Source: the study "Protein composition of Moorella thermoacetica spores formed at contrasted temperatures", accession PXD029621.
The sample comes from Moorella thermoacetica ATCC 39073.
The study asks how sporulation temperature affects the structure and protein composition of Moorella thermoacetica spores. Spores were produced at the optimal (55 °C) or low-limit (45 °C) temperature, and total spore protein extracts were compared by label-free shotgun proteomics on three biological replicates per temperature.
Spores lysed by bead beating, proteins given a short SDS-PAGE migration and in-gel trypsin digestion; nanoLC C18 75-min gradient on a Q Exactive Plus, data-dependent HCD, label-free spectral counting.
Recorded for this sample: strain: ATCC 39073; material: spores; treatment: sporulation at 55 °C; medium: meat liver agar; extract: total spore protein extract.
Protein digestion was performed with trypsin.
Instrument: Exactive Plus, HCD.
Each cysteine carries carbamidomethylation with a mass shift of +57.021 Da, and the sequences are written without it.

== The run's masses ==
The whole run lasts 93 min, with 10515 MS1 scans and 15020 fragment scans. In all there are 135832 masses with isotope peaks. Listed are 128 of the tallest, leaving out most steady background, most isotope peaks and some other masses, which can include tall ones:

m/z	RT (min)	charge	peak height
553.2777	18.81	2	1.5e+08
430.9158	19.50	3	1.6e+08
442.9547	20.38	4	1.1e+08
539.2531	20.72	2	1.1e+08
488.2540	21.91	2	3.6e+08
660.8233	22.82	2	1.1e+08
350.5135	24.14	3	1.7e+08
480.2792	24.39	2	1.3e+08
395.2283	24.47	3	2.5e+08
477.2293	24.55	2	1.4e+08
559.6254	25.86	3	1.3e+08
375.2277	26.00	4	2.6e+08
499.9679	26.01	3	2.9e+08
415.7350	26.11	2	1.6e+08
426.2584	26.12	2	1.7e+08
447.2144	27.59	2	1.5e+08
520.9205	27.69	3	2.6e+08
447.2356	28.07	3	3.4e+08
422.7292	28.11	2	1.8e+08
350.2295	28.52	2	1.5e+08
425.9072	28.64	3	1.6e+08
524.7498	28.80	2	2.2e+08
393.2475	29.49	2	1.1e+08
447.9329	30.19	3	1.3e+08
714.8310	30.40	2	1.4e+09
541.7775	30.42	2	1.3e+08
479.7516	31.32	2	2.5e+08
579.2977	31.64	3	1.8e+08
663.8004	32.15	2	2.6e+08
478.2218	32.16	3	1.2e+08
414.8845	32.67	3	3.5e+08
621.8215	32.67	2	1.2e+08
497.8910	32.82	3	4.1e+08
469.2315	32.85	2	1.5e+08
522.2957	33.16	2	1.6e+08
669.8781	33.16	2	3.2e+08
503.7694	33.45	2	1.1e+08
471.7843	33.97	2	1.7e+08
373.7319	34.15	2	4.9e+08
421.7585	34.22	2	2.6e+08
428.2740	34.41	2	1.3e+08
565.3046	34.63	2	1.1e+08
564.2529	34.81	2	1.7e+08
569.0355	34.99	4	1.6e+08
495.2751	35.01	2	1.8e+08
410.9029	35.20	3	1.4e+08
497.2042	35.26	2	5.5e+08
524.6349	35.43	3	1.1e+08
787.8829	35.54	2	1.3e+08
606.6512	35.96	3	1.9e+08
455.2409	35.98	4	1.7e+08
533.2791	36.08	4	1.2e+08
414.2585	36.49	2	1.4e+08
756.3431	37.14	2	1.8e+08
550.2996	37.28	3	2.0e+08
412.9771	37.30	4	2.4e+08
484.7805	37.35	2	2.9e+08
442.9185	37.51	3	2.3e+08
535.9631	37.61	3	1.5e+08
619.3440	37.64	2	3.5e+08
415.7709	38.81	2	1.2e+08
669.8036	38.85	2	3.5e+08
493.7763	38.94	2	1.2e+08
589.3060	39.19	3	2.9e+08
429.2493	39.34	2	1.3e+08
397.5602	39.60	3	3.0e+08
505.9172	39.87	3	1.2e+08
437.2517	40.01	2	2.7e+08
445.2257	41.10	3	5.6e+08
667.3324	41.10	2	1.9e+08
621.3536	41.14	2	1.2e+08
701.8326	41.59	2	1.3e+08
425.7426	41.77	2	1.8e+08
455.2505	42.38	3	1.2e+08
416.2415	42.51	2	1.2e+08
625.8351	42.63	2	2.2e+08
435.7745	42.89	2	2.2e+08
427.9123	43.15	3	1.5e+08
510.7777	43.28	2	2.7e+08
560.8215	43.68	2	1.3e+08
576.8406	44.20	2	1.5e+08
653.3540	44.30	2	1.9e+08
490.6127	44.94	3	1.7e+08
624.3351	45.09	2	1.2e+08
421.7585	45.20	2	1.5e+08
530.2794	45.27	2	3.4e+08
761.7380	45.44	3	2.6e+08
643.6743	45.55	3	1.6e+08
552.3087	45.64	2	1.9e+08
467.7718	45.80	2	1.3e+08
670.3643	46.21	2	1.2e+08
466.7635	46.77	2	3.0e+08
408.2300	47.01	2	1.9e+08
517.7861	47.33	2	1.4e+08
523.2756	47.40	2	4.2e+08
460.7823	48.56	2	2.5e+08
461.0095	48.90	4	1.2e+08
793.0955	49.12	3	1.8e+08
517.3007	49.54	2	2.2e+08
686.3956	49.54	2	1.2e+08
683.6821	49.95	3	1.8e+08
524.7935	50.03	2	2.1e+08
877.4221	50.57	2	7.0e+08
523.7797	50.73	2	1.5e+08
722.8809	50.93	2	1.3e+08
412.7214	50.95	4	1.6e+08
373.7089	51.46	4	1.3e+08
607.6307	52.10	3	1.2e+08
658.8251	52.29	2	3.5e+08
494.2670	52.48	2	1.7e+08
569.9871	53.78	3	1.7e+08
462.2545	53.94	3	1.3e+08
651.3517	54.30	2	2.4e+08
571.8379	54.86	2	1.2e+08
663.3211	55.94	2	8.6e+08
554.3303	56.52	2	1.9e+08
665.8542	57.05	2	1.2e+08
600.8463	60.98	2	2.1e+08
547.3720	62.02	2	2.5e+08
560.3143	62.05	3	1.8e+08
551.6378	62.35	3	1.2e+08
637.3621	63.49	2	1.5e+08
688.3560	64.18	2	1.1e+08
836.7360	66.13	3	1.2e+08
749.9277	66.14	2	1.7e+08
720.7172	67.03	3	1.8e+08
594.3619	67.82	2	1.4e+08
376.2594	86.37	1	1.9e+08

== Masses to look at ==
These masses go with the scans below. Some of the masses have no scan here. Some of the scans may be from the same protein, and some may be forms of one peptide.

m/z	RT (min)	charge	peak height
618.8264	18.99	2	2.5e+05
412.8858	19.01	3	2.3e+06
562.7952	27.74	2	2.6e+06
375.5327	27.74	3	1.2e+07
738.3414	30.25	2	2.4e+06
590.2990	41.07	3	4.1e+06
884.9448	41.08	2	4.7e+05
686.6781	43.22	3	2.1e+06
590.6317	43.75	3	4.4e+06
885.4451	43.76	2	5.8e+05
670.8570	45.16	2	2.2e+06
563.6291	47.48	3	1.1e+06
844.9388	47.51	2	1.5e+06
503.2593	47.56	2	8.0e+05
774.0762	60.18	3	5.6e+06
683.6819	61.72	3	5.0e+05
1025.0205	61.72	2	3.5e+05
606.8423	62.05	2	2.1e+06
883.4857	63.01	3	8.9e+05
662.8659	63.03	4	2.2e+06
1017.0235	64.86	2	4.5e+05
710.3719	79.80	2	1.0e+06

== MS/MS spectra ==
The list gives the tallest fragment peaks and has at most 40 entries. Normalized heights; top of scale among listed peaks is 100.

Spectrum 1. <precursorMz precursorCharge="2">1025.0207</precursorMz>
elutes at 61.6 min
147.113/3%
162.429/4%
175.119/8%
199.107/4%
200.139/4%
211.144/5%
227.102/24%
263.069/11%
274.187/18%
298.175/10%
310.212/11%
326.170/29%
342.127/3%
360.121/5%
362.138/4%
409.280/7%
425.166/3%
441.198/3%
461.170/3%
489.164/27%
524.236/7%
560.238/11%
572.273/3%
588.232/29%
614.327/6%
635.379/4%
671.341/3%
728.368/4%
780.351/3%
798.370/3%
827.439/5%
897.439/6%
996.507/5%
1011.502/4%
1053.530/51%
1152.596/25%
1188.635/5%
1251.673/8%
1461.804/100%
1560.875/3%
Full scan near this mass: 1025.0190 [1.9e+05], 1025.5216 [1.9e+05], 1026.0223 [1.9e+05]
Ranking:
- M(ox)DPEVPLVVPEVNPQDVR [almost certain]
Source protein: Aspartate-semialdehyde dehydrogenase (asd, Q2RJK9)
Identified fragments:
| m/z | ion |
|---|---|
| 175.119 | y1 |
| 199.107 | PE-CO internal |
| 211.144 | PL internal |
| 227.102 | PE internal |
| 263.069 | b2 |
| 274.187 | y2 |
| 310.212 | VPL internal |
| 326.170 | PEV internal |
| 342.127 | DPE internal |
| 360.121 | b3 |
| 409.280 | VPLV internal |
| 425.166 | b4-CH4SO |
| 441.198 | DPEV internal |
| 461.170 | a4 |
| 489.164 | b4 |
| 524.236 | b5-CH4SO |
| 560.238 | a5 |
| 588.232 | b5 |
| 614.327 | y5 |
| 635.379 | PEVPLV internal |
| 728.368 | y6 |
| 780.351 | b7-H2O |
| 798.370 | b7 |
| 827.439 | y7 |
| 897.439 | b8 |
| 996.507 | b9 |
| 1053.530 | y9 |
| 1152.596 | y10 |
| 1251.673 | y11 |
| 1461.804 | y13 |
| 1560.875 | y14 |

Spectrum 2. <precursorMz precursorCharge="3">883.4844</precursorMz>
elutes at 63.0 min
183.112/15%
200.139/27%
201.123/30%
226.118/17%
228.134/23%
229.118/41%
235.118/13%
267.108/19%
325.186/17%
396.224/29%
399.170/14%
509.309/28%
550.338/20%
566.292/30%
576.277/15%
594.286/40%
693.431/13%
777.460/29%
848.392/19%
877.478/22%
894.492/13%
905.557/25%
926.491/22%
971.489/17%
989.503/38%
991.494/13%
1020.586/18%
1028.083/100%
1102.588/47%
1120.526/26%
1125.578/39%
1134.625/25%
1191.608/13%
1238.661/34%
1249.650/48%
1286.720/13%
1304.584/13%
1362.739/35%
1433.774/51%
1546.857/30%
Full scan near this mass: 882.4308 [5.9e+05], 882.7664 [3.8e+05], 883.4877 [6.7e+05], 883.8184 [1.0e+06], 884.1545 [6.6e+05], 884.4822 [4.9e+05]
Ranking:
- EVVEHPGAVAIIALDNDKNIYLVR [almost certain]
Source protein: NUDIX hydrolase (Moth_1504, Q2RIC6)
Identified fragments:
| m/z | ion |
|---|---|
| 200.139 | NI-CO internal |
| 201.123 | a2 |
| 226.118 | PGA internal |
| 228.134 | NI internal |
| 229.118 | b2 |
| 235.118 | HP internal |
| 267.108 | EH internal |
| 325.186 | PGAV internal |
| 396.224 | PGAVA internal |
| 509.309 | PGAVAI internal |
| 550.338 | y4 |
| 566.292 | a5 |
| 576.277 | b5-H2O |
| 594.286 | b5 |
| 777.460 | y6 |
| 877.478 | parent-H2O(3+) |
| 905.557 | y7 |
| 971.489 | b10-H2O |
| 989.503 | b10 |
| 1020.586 | y8 |
| 1028.083 | y19(2+) |
| 1102.588 | b11 |
| 1134.625 | y9 |
| 1249.650 | y10 |
| 1286.720 | b13 |
| 1362.739 | y11 |
| 1433.774 | y12 |
| 1546.857 | y13 |

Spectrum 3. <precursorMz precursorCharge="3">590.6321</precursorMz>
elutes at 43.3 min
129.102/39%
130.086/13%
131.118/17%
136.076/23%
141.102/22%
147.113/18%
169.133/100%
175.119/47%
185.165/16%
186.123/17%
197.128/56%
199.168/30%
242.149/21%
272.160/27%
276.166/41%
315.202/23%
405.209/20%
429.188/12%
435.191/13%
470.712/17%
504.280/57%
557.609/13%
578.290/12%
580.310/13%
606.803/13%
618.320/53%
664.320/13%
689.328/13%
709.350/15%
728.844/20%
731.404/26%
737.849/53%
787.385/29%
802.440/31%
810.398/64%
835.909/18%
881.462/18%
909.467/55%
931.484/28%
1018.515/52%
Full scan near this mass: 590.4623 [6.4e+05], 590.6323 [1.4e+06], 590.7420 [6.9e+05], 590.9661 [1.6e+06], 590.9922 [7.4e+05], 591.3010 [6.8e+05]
Ranking:
- VPVFN(deam)GHSEAINVETR [almost certain]
Source protein: Aspartate-semialdehyde dehydrogenase (asd, Q2RJK9)
Identified fragments:
| m/z | ion |
|---|---|
| 169.133 | a2 |
| 175.119 | y1 |
| 197.128 | b2 |
| 276.166 | y2 |
| 405.209 | y3 |
| 504.280 | y4 |
| 557.609 | y15(3+) |
| 578.290 | y10(2+) |
| 606.803 | y11(2+) |
| 618.320 | y5 |
| 664.320 | y12(2+) |
| 728.844 | y13-H2O(2+) |
| 731.404 | y6 |
| 737.849 | y13(2+) |
| 787.385 | y14(2+) |
| 802.440 | y7 |
| 835.909 | y15(2+) |
| 931.484 | y8 |
| 1018.515 | y9 |

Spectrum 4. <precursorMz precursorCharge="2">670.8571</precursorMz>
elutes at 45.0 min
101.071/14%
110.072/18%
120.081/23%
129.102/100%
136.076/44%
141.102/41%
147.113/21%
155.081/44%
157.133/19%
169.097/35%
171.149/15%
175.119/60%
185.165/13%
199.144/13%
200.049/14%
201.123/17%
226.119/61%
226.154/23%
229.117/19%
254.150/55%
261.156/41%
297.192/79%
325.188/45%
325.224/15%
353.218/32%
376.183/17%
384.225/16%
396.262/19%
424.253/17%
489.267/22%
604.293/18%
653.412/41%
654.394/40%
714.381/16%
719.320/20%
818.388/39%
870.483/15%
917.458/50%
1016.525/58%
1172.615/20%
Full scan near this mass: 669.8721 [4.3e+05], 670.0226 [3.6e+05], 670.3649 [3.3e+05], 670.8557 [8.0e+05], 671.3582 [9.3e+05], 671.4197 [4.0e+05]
Ranking:
- APGVVVVDDLDNK [almost certain]
Source protein: Aspartate-semialdehyde dehydrogenase (asd, Q2RJK9)
Identified fragments:
| m/z | ion |
|---|---|
| 129.102 | y1-H2O |
| 141.102 | a2 |
| 147.113 | y1 |
| 169.097 | b2 |
| 226.119 | b3 |
| 254.150 | PGV internal |
| 261.156 | y2 |
| 297.192 | a4 |
| 325.188 | b4 |
| 353.218 | PGVV internal |
| 376.183 | y3 |
| 396.262 | a5 |
| 424.253 | b5 |
| 489.267 | y4 |
| 604.293 | y5 |
| 719.320 | y6 |
| 818.388 | y7 |
| 917.458 | y8 |
| 1016.525 | y9 |
| 1172.615 | y11 |

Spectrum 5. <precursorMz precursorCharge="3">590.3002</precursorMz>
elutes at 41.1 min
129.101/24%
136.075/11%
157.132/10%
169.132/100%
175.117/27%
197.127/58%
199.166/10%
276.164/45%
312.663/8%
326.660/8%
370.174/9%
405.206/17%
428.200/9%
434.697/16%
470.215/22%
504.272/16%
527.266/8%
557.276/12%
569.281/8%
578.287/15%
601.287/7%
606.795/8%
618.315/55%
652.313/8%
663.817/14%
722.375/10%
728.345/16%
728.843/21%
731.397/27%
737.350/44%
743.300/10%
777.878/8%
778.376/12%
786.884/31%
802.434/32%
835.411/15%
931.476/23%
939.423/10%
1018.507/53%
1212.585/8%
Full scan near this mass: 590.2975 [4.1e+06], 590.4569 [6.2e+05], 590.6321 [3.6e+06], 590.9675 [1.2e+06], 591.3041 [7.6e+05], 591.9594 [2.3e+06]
Relative to scan 3, the neutral mass is about 1.00 Da lighter. Recurring here: scan 3's y4, y5, y6, y7, y8, y9, y10(2+) and y11(2+). Shifted by that mass, divided by the ion's charge: scan 3's y12(2+) to 663.817, y13(2+) to 737.350, y14(2+) to 786.884, y15(2+) to 835.411, y15(3+) to 557.276.
Ranking:
- VPVFNGHSEAINVETR [highly likely]
Source protein: Aspartate-semialdehyde dehydrogenase (asd, Q2RJK9)
Identified fragments:
| m/z | ion |
|---|---|
| 169.132 | a2 |
| 175.117 | y1 |
| 197.127 | b2 |
| 276.164 | y2 |
| 405.206 | y3 |
| 504.272 | y4 |
| 557.276 | y15(3+) |
| 569.281 | y10-H2O(2+) |
| 578.287 | y10(2+) |
| 601.287 | y5-NH3 |
| 606.795 | y11(2+) |
| 618.315 | y5 |
| 652.313 | PVFNGH internal |
| 663.817 | y12(2+) |
| 728.345 | y13-H2O(2+) |
| 728.843 | y13-NH3(2+) |
| 731.397 | y6 |
| 737.350 | y13(2+) |
| 777.878 | y14-H2O(2+) |
| 778.376 | y14-NH3(2+) |
| 786.884 | y14(2+) |
| 802.434 | y7 |
| 835.411 | y15(2+) |
| 931.476 | y8 |
| 1018.507 | y9 |
| 1212.585 | y11 |

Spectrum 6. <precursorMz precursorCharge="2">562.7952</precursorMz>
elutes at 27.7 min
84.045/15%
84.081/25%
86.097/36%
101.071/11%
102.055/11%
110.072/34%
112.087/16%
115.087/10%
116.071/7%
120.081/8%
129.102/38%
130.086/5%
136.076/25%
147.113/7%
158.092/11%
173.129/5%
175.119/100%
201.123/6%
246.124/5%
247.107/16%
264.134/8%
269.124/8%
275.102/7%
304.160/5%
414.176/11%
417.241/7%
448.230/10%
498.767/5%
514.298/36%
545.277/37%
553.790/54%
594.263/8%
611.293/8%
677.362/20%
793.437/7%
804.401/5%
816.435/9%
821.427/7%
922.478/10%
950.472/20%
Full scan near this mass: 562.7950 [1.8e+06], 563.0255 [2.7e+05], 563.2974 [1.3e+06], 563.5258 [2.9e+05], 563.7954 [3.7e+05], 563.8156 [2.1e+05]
Ranking:
- QYRYPIER [almost certain]
Source protein: NUDIX hydrolase (Moth_1504, Q2RIC6)
Identified fragments:
| m/z | ion |
|---|---|
| 84.045 | E-H2O immonium |
| 86.097 | L/I immonium |
| 101.071 | a1 |
| 102.055 | E immonium |
| 112.087 | R-NH3 immonium |
| 136.076 | Y immonium |
| 158.092 | y1-NH3 |
| 175.119 | y1 |
| 264.134 | a2 |
| 275.102 | b2-NH3 |
| 304.160 | y2 |
| 417.241 | y3 |
| 448.230 | b3 |
| 498.767 | y7(2+) |
| 514.298 | y4 |
| 553.790 | parent-H2O(2+) |
| 594.263 | b4-NH3 |
| 611.293 | b4 |
| 677.362 | y5 |
| 793.437 | a6 |
| 804.401 | b6-NH3 |
| 816.435 | y6-NH3 |
| 821.427 | b6 |
| 922.478 | a7 |
| 950.472 | b7 |

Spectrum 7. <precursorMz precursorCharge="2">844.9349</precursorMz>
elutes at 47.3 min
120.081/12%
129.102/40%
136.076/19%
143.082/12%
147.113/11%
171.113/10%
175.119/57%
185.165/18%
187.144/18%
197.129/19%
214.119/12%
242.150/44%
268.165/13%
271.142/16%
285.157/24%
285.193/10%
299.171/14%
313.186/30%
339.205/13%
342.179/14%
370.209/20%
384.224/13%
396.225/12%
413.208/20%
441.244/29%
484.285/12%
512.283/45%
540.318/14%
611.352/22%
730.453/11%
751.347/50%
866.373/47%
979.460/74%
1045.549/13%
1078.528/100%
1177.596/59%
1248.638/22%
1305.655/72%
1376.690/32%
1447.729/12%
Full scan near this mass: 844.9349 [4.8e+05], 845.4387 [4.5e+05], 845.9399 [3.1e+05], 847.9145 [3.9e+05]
Ranking:
- AAVAAGAVVIDNSNNFR [highly likely]
Source protein: Aspartate-semialdehyde dehydrogenase (asd, Q2RJK9)
Identified fragments:
| m/z | ion |
|---|---|
| 120.081 | F immonium |
| 143.082 | b2 |
| 171.113 | AV internal |
| 175.119 | y1 |
| 242.150 | b3 |
| 271.142 | AAGA internal |
| 285.193 | a4 |
| 299.171 | VAAG internal |
| 313.186 | b4 |
| 384.224 | b5 |
| 441.244 | b6 |
| 484.285 | a7 |
| 512.283 | b7 |
| 611.352 | b8 |
| 751.347 | y6 |
| 866.373 | y7 |
| 979.460 | y8 |
| 1078.528 | y9 |
| 1177.596 | y10 |
| 1248.638 | y11 |
| 1305.655 | y12 |
| 1376.690 | y13 |
| 1447.729 | y14 |

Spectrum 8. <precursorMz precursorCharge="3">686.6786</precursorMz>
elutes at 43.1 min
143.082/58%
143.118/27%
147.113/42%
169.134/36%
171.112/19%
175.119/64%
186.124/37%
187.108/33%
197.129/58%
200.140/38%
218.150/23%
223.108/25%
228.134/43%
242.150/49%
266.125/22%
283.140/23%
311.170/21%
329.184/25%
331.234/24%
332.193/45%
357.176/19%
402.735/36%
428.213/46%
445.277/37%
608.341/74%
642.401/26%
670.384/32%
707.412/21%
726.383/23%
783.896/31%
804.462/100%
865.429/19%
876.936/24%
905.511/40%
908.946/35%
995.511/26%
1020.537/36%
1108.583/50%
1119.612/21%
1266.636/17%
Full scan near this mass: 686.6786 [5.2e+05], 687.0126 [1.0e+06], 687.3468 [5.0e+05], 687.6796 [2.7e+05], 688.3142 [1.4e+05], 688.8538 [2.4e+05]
Ranking: unknown

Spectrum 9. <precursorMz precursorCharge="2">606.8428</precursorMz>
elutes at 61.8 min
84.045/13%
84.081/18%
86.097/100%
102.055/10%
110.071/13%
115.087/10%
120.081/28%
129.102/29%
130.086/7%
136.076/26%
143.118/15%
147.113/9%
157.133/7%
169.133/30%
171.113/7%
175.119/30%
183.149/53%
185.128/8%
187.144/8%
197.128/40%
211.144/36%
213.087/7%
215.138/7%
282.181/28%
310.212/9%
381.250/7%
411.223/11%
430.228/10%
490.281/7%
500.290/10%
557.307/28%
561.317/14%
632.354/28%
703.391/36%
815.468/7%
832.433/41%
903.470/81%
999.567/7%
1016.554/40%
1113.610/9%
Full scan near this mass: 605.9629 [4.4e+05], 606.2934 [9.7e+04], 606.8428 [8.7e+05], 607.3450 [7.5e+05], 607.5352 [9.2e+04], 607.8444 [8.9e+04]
Ranking:
- VPLAEAAAMALR [almost certain]
Source protein: NUDIX hydrolase (Moth_1504, Q2RIC6)
Identified fragments:
| m/z | ion |
|---|---|
| 84.045 | E-H2O immonium |
| 86.097 | L/I immonium |
| 102.055 | E immonium |
| 157.133 | LA-CO internal |
| 169.133 | a2 |
| 175.119 | y1 |
| 183.149 | PL-CO internal |
| 185.128 | LA internal |
| 197.128 | b2 |
| 211.144 | PL internal |
| 282.181 | PLA internal |
| 310.212 | b3 |
| 381.250 | b4 |
| 411.223 | PLAE internal |
| 490.281 | y4 |
| 557.307 | y11(2+) |
| 561.317 | y5 |
| 632.354 | y6 |
| 703.391 | y7 |
| 832.433 | y8 |
| 903.470 | y9 |
| 1016.554 | y10 |
| 1113.610 | y11 |

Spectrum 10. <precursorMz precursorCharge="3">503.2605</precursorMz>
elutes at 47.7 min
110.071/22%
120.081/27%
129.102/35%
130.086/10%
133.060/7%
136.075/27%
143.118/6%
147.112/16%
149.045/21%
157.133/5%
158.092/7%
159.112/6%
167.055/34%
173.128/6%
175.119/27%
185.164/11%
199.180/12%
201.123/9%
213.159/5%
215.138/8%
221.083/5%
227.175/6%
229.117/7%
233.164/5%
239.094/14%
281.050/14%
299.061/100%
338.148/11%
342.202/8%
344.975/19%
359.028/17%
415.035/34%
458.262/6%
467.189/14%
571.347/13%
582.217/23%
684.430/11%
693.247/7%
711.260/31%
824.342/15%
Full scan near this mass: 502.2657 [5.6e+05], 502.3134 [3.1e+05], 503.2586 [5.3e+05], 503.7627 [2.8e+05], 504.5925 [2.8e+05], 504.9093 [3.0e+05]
Ranking: no confident match

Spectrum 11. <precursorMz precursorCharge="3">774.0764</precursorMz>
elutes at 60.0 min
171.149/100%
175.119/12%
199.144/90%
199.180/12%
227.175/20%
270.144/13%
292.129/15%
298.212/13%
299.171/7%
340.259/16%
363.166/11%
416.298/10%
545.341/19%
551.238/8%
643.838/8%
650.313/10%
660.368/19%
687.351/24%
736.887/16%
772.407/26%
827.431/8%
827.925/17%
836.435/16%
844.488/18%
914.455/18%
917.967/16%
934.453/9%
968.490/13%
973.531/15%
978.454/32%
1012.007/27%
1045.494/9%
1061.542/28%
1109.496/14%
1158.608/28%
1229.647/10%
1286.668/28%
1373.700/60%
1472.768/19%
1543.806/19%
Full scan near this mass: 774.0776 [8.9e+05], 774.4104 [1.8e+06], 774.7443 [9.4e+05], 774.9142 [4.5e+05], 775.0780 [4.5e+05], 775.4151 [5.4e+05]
Ranking:
- VVVSTYQAVSGAGQEAIDELRK [almost certain]
Source protein: Aspartate-semialdehyde dehydrogenase (asd, Q2RJK9)
Identified fragments:
| m/z | ion |
|---|---|
| 171.149 | a2 |
| 199.144 | b2 |
| 292.129 | YQ internal |
| 298.212 | b3 |
| 299.171 | QAV internal |
| 363.166 | YQA internal |
| 416.298 | y3 |
| 545.341 | y4 |
| 643.838 | y12(2+) |
| 660.368 | y5 |
| 687.351 | y13(2+) |
| 736.887 | y14(2+) |
| 772.407 | y15(2+) |
| 827.431 | y16-H2O(2+) |
| 827.925 | y16-NH3(2+) |
| 836.435 | y16(2+) |
| 844.488 | y7 |
| 917.967 | y17(2+) |
| 968.490 | y18(2+) |
| 973.531 | y8 |
| 1012.007 | y19(2+) |
| 1061.542 | y20(2+) |
| 1158.608 | y10 |
| 1229.647 | y11 |
| 1286.668 | y12 |
| 1373.700 | y13 |
| 1472.768 | y14 |
| 1543.806 | y15 |

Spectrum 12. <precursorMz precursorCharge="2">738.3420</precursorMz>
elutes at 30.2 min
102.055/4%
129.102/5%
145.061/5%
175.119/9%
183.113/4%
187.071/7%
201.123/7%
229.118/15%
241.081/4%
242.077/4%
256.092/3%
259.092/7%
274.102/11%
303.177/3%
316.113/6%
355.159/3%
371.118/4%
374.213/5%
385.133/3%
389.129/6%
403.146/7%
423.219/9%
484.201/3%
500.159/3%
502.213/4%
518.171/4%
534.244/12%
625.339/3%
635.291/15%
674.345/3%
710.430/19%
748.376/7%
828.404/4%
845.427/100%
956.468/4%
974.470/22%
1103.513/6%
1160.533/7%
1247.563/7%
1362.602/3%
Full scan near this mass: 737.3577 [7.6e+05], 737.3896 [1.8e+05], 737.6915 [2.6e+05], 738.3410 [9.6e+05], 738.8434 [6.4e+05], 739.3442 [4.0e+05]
Ranking:
- LDSGEEPLTCAQR [almost certain]
Source protein: NUDIX hydrolase (Moth_1504, Q2RIC6)
Identified fragments:
| m/z | ion |
|---|---|
| 102.055 | E immonium |
| 145.061 | SG internal |
| 175.119 | y1 |
| 187.071 | GE internal |
| 201.123 | a2 |
| 229.118 | b2 |
| 241.081 | EE-H2O internal |
| 256.092 | SGE-H2O internal |
| 259.092 | EE internal |
| 274.102 | SGE internal |
| 303.177 | y2 |
| 316.113 | GEE internal |
| 355.159 | b4-H2O |
| 374.213 | y3 |
| 389.129 | DSGE internal |
| 403.146 | SGEE internal |
| 423.219 | y7(2+) |
| 484.201 | b5-H2O |
| 502.213 | b5 |
| 534.244 | y4 |
| 635.291 | y5 |
| 748.376 | y6 |
| 828.404 | y7-NH3 |
| 845.427 | y7 |
| 956.468 | y8-H2O |
| 974.470 | y8 |
| 1103.513 | y9 |
| 1160.533 | y10 |
| 1247.563 | y11 |
| 1362.602 | y12 |

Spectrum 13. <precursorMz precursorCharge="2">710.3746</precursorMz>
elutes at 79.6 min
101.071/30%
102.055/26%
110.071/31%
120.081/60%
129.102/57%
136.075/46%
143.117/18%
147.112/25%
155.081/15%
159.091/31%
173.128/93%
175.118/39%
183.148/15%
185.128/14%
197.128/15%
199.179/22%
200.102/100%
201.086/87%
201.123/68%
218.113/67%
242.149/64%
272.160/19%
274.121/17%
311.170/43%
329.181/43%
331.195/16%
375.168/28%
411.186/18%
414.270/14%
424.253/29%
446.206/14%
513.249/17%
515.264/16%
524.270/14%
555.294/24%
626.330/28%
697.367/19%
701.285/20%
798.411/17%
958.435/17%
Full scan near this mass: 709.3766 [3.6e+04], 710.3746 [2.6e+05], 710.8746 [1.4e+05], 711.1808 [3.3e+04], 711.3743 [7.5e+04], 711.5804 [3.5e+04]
Ranking:
- SIAGIMAATCILQA [highly likely]
Source protein: NUDIX hydrolase (Moth_1504, Q2RIC6)
Identified fragments:
| m/z | ion |
|---|---|
| 101.071 | Q immonium |
| 173.128 | a2 |
| 185.128 | IA internal |
| 200.102 | y2-H2O |
| 201.086 | y2-NH3 |
| 201.123 | b2 |
| 218.113 | y2 |
| 242.149 | LQ internal |
| 272.160 | b3 |
| 274.121 | CI internal |
| 311.170 | b4-H2O |
| 329.181 | b4 |
| 331.195 | y3 |
| 375.168 | TCI internal |
| 424.253 | b5-H2O |
| 446.206 | ATCI internal |
| 515.264 | CILQ internal |
| 555.294 | b6-H2O |
| 626.330 | b7-H2O |
| 697.367 | b8-H2O |
| 798.411 | b9-H2O |

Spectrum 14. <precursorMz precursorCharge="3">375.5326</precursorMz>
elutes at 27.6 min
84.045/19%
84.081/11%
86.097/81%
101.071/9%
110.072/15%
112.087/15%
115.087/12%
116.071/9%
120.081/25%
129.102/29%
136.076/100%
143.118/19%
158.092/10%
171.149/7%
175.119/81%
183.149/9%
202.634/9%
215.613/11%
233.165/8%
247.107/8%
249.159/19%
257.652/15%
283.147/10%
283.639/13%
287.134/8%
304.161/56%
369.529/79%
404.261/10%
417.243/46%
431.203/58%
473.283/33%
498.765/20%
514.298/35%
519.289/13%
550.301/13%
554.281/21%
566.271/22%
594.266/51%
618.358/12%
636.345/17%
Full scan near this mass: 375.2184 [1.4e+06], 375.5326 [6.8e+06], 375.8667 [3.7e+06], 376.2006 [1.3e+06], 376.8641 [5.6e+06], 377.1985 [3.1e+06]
The same neutral mass as scan 6, at another charge and at about the same time. The peaks in common include that scan's y1, y2, y3, y4 and y7(2+).
Ranking:
- QYRYPIER [almost certain]
Source protein: NUDIX hydrolase (Moth_1504, Q2RIC6)
Identified fragments:
| m/z | ion |
|---|---|
| 84.045 | E-H2O immonium |
| 86.097 | L/I immonium |
| 101.071 | a1 |
| 112.087 | R-NH3 immonium |
| 136.076 | Y immonium |
| 158.092 | y1-NH3 |
| 175.119 | y1 |
| 215.613 | b3-H2O(2+) |
| 257.652 | y4(2+) |
| 287.134 | y2-NH3 |
| 304.161 | y2 |
| 369.529 | parent-H2O(3+) |
| 417.243 | y3 |
| 431.203 | b3-NH3 |
| 498.765 | y7(2+) |
| 514.298 | y4 |
| 594.266 | b4-NH3 |

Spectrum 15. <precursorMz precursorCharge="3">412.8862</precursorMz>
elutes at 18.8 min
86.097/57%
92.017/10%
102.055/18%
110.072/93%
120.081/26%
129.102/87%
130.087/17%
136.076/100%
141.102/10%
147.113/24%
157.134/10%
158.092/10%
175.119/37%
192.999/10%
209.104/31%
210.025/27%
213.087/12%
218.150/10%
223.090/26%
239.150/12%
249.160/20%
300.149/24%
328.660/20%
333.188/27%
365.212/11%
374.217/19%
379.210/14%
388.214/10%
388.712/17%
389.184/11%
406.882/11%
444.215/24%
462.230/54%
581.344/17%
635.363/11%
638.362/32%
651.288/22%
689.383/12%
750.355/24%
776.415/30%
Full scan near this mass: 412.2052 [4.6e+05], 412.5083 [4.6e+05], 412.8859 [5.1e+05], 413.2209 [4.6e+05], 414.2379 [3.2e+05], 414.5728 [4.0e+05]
Ranking:
- VRLPDGHEASR [almost certain]
Source protein: NUDIX hydrolase (Moth_1504, Q2RIC6)
Identified fragments:
| m/z | ion |
|---|---|
| 86.097 | L/I immonium |
| 102.055 | E immonium |
| 110.072 | H immonium |
| 120.081 | b2-NH3(2+) |
| 158.092 | y1-NH3 |
| 175.119 | y1 |
| 213.087 | PD internal |
| 239.150 | b2-NH3 |
| 300.149 | y5(2+) |
| 328.660 | y6(2+) |
| 333.188 | y3 |
| 379.210 | b7-H2O(2+) |
| 388.214 | b7(2+) |
| 406.882 | parent-H2O(3+) |
| 462.230 | y4 |
| 581.344 | b5 |
| 638.362 | b6 |

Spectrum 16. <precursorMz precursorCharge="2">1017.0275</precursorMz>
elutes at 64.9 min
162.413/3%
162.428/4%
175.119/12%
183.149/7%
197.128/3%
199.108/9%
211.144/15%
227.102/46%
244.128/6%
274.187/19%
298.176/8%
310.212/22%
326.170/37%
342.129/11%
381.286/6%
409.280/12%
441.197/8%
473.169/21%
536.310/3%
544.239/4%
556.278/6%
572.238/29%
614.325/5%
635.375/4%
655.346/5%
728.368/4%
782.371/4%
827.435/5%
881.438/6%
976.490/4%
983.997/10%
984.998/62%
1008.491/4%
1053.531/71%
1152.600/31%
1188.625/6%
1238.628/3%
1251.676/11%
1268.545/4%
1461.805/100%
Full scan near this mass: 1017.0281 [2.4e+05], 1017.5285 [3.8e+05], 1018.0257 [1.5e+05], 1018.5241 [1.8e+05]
Against scan 1, this peptide measures about 15.99 Da lighter. Shared peaks include scan 1's y2, y5, y6, y7, y9, y10, y11 and y13. Moved by the same mass: scan 1's b4 to 473.169, b5 to 572.238, b7 to 782.371, b8 to 881.438.
Ranking:
- MDPEVPLVVPEVNPQDVR [highly likely]
Source protein: Aspartate-semialdehyde dehydrogenase (asd, Q2RJK9)
Identified fragments:
| m/z | ion |
|---|---|
| 175.119 | y1 |
| 183.149 | PL-CO internal |
| 197.128 | VP internal |
| 199.108 | PE-CO internal |
| 211.144 | PL internal |
| 227.102 | PE internal |
| 274.187 | y2 |
| 310.212 | VPL internal |
| 326.170 | PEV internal |
| 342.129 | DPE internal |
| 409.280 | VPLV internal |
| 441.197 | DPEV internal |
| 473.169 | b4 |
| 536.310 | PEVPL internal |
| 544.239 | a5 |
| 572.238 | b5 |
| 614.325 | y5 |
| 635.375 | PEVPLV internal |
| 728.368 | y6 |
| 782.371 | b7 |
| 827.435 | y7 |
| 881.438 | b8 |
| 1053.531 | y9 |
| 1152.600 | y10 |
| 1251.676 | y11 |
| 1461.805 | y13 |

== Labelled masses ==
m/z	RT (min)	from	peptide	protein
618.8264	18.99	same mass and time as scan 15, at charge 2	VRLPDGHEASR	NUDIX hydrolase (Q2RIC6)
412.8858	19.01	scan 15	VRLPDGHEASR	NUDIX hydrolase (Q2RIC6)
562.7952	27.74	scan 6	QYRYPIER	NUDIX hydrolase (Q2RIC6)
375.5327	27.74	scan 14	QYRYPIER	NUDIX hydrolase (Q2RIC6)
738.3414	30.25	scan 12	LDSGEEPLTCAQR	NUDIX hydrolase (Q2RIC6)
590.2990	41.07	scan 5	VPVFNGHSEAINVETR	asd
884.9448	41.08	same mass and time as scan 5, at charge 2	VPVFNGHSEAINVETR	asd
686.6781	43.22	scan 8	unassigned	-
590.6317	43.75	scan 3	VPVFN(deam)GHSEAINVETR	asd
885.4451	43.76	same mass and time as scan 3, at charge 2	VPVFN(deam)GHSEAINVETR	asd
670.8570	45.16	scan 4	APGVVVVDDLDNK	asd
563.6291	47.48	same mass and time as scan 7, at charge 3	AAVAAGAVVIDNSNNFR	asd
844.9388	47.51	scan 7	AAVAAGAVVIDNSNNFR	asd
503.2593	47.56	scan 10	unassigned	-
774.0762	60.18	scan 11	VVVSTYQAVSGAGQEAIDELRK	asd
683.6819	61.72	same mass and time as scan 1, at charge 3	M(ox)DPEVPLVVPEVNPQDVR	asd
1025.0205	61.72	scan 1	M(ox)DPEVPLVVPEVNPQDVR	asd
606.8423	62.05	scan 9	VPLAEAAAMALR	NUDIX hydrolase (Q2RIC6)
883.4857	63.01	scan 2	EVVEHPGAVAIIALDNDKNIYLVR	NUDIX hydrolase (Q2RIC6)
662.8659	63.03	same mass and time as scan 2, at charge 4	EVVEHPGAVAIIALDNDKNIYLVR	NUDIX hydrolase (Q2RIC6)
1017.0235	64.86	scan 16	MDPEVPLVVPEVNPQDVR	asd
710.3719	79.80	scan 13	SIAGIMAATCILQA	NUDIX hydrolase (Q2RIC6)

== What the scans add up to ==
- Scans 1, 3, 4, 5, 7, 11 and 16: 5 peptides of Aspartate-semialdehyde dehydrogenase (asd, Q2RJK9). These scans cover residues 82-116, 148-169, 234-249 and 264-276 of its 335 residues.
- Scans 2, 6, 9, 12, 13, 14 and 15: 6 peptides of NUDIX hydrolase (Moth_1504, Q2RIC6). These scans cover residues 26-68, 78-90, 146-157 and 165-178 of its 178 residues.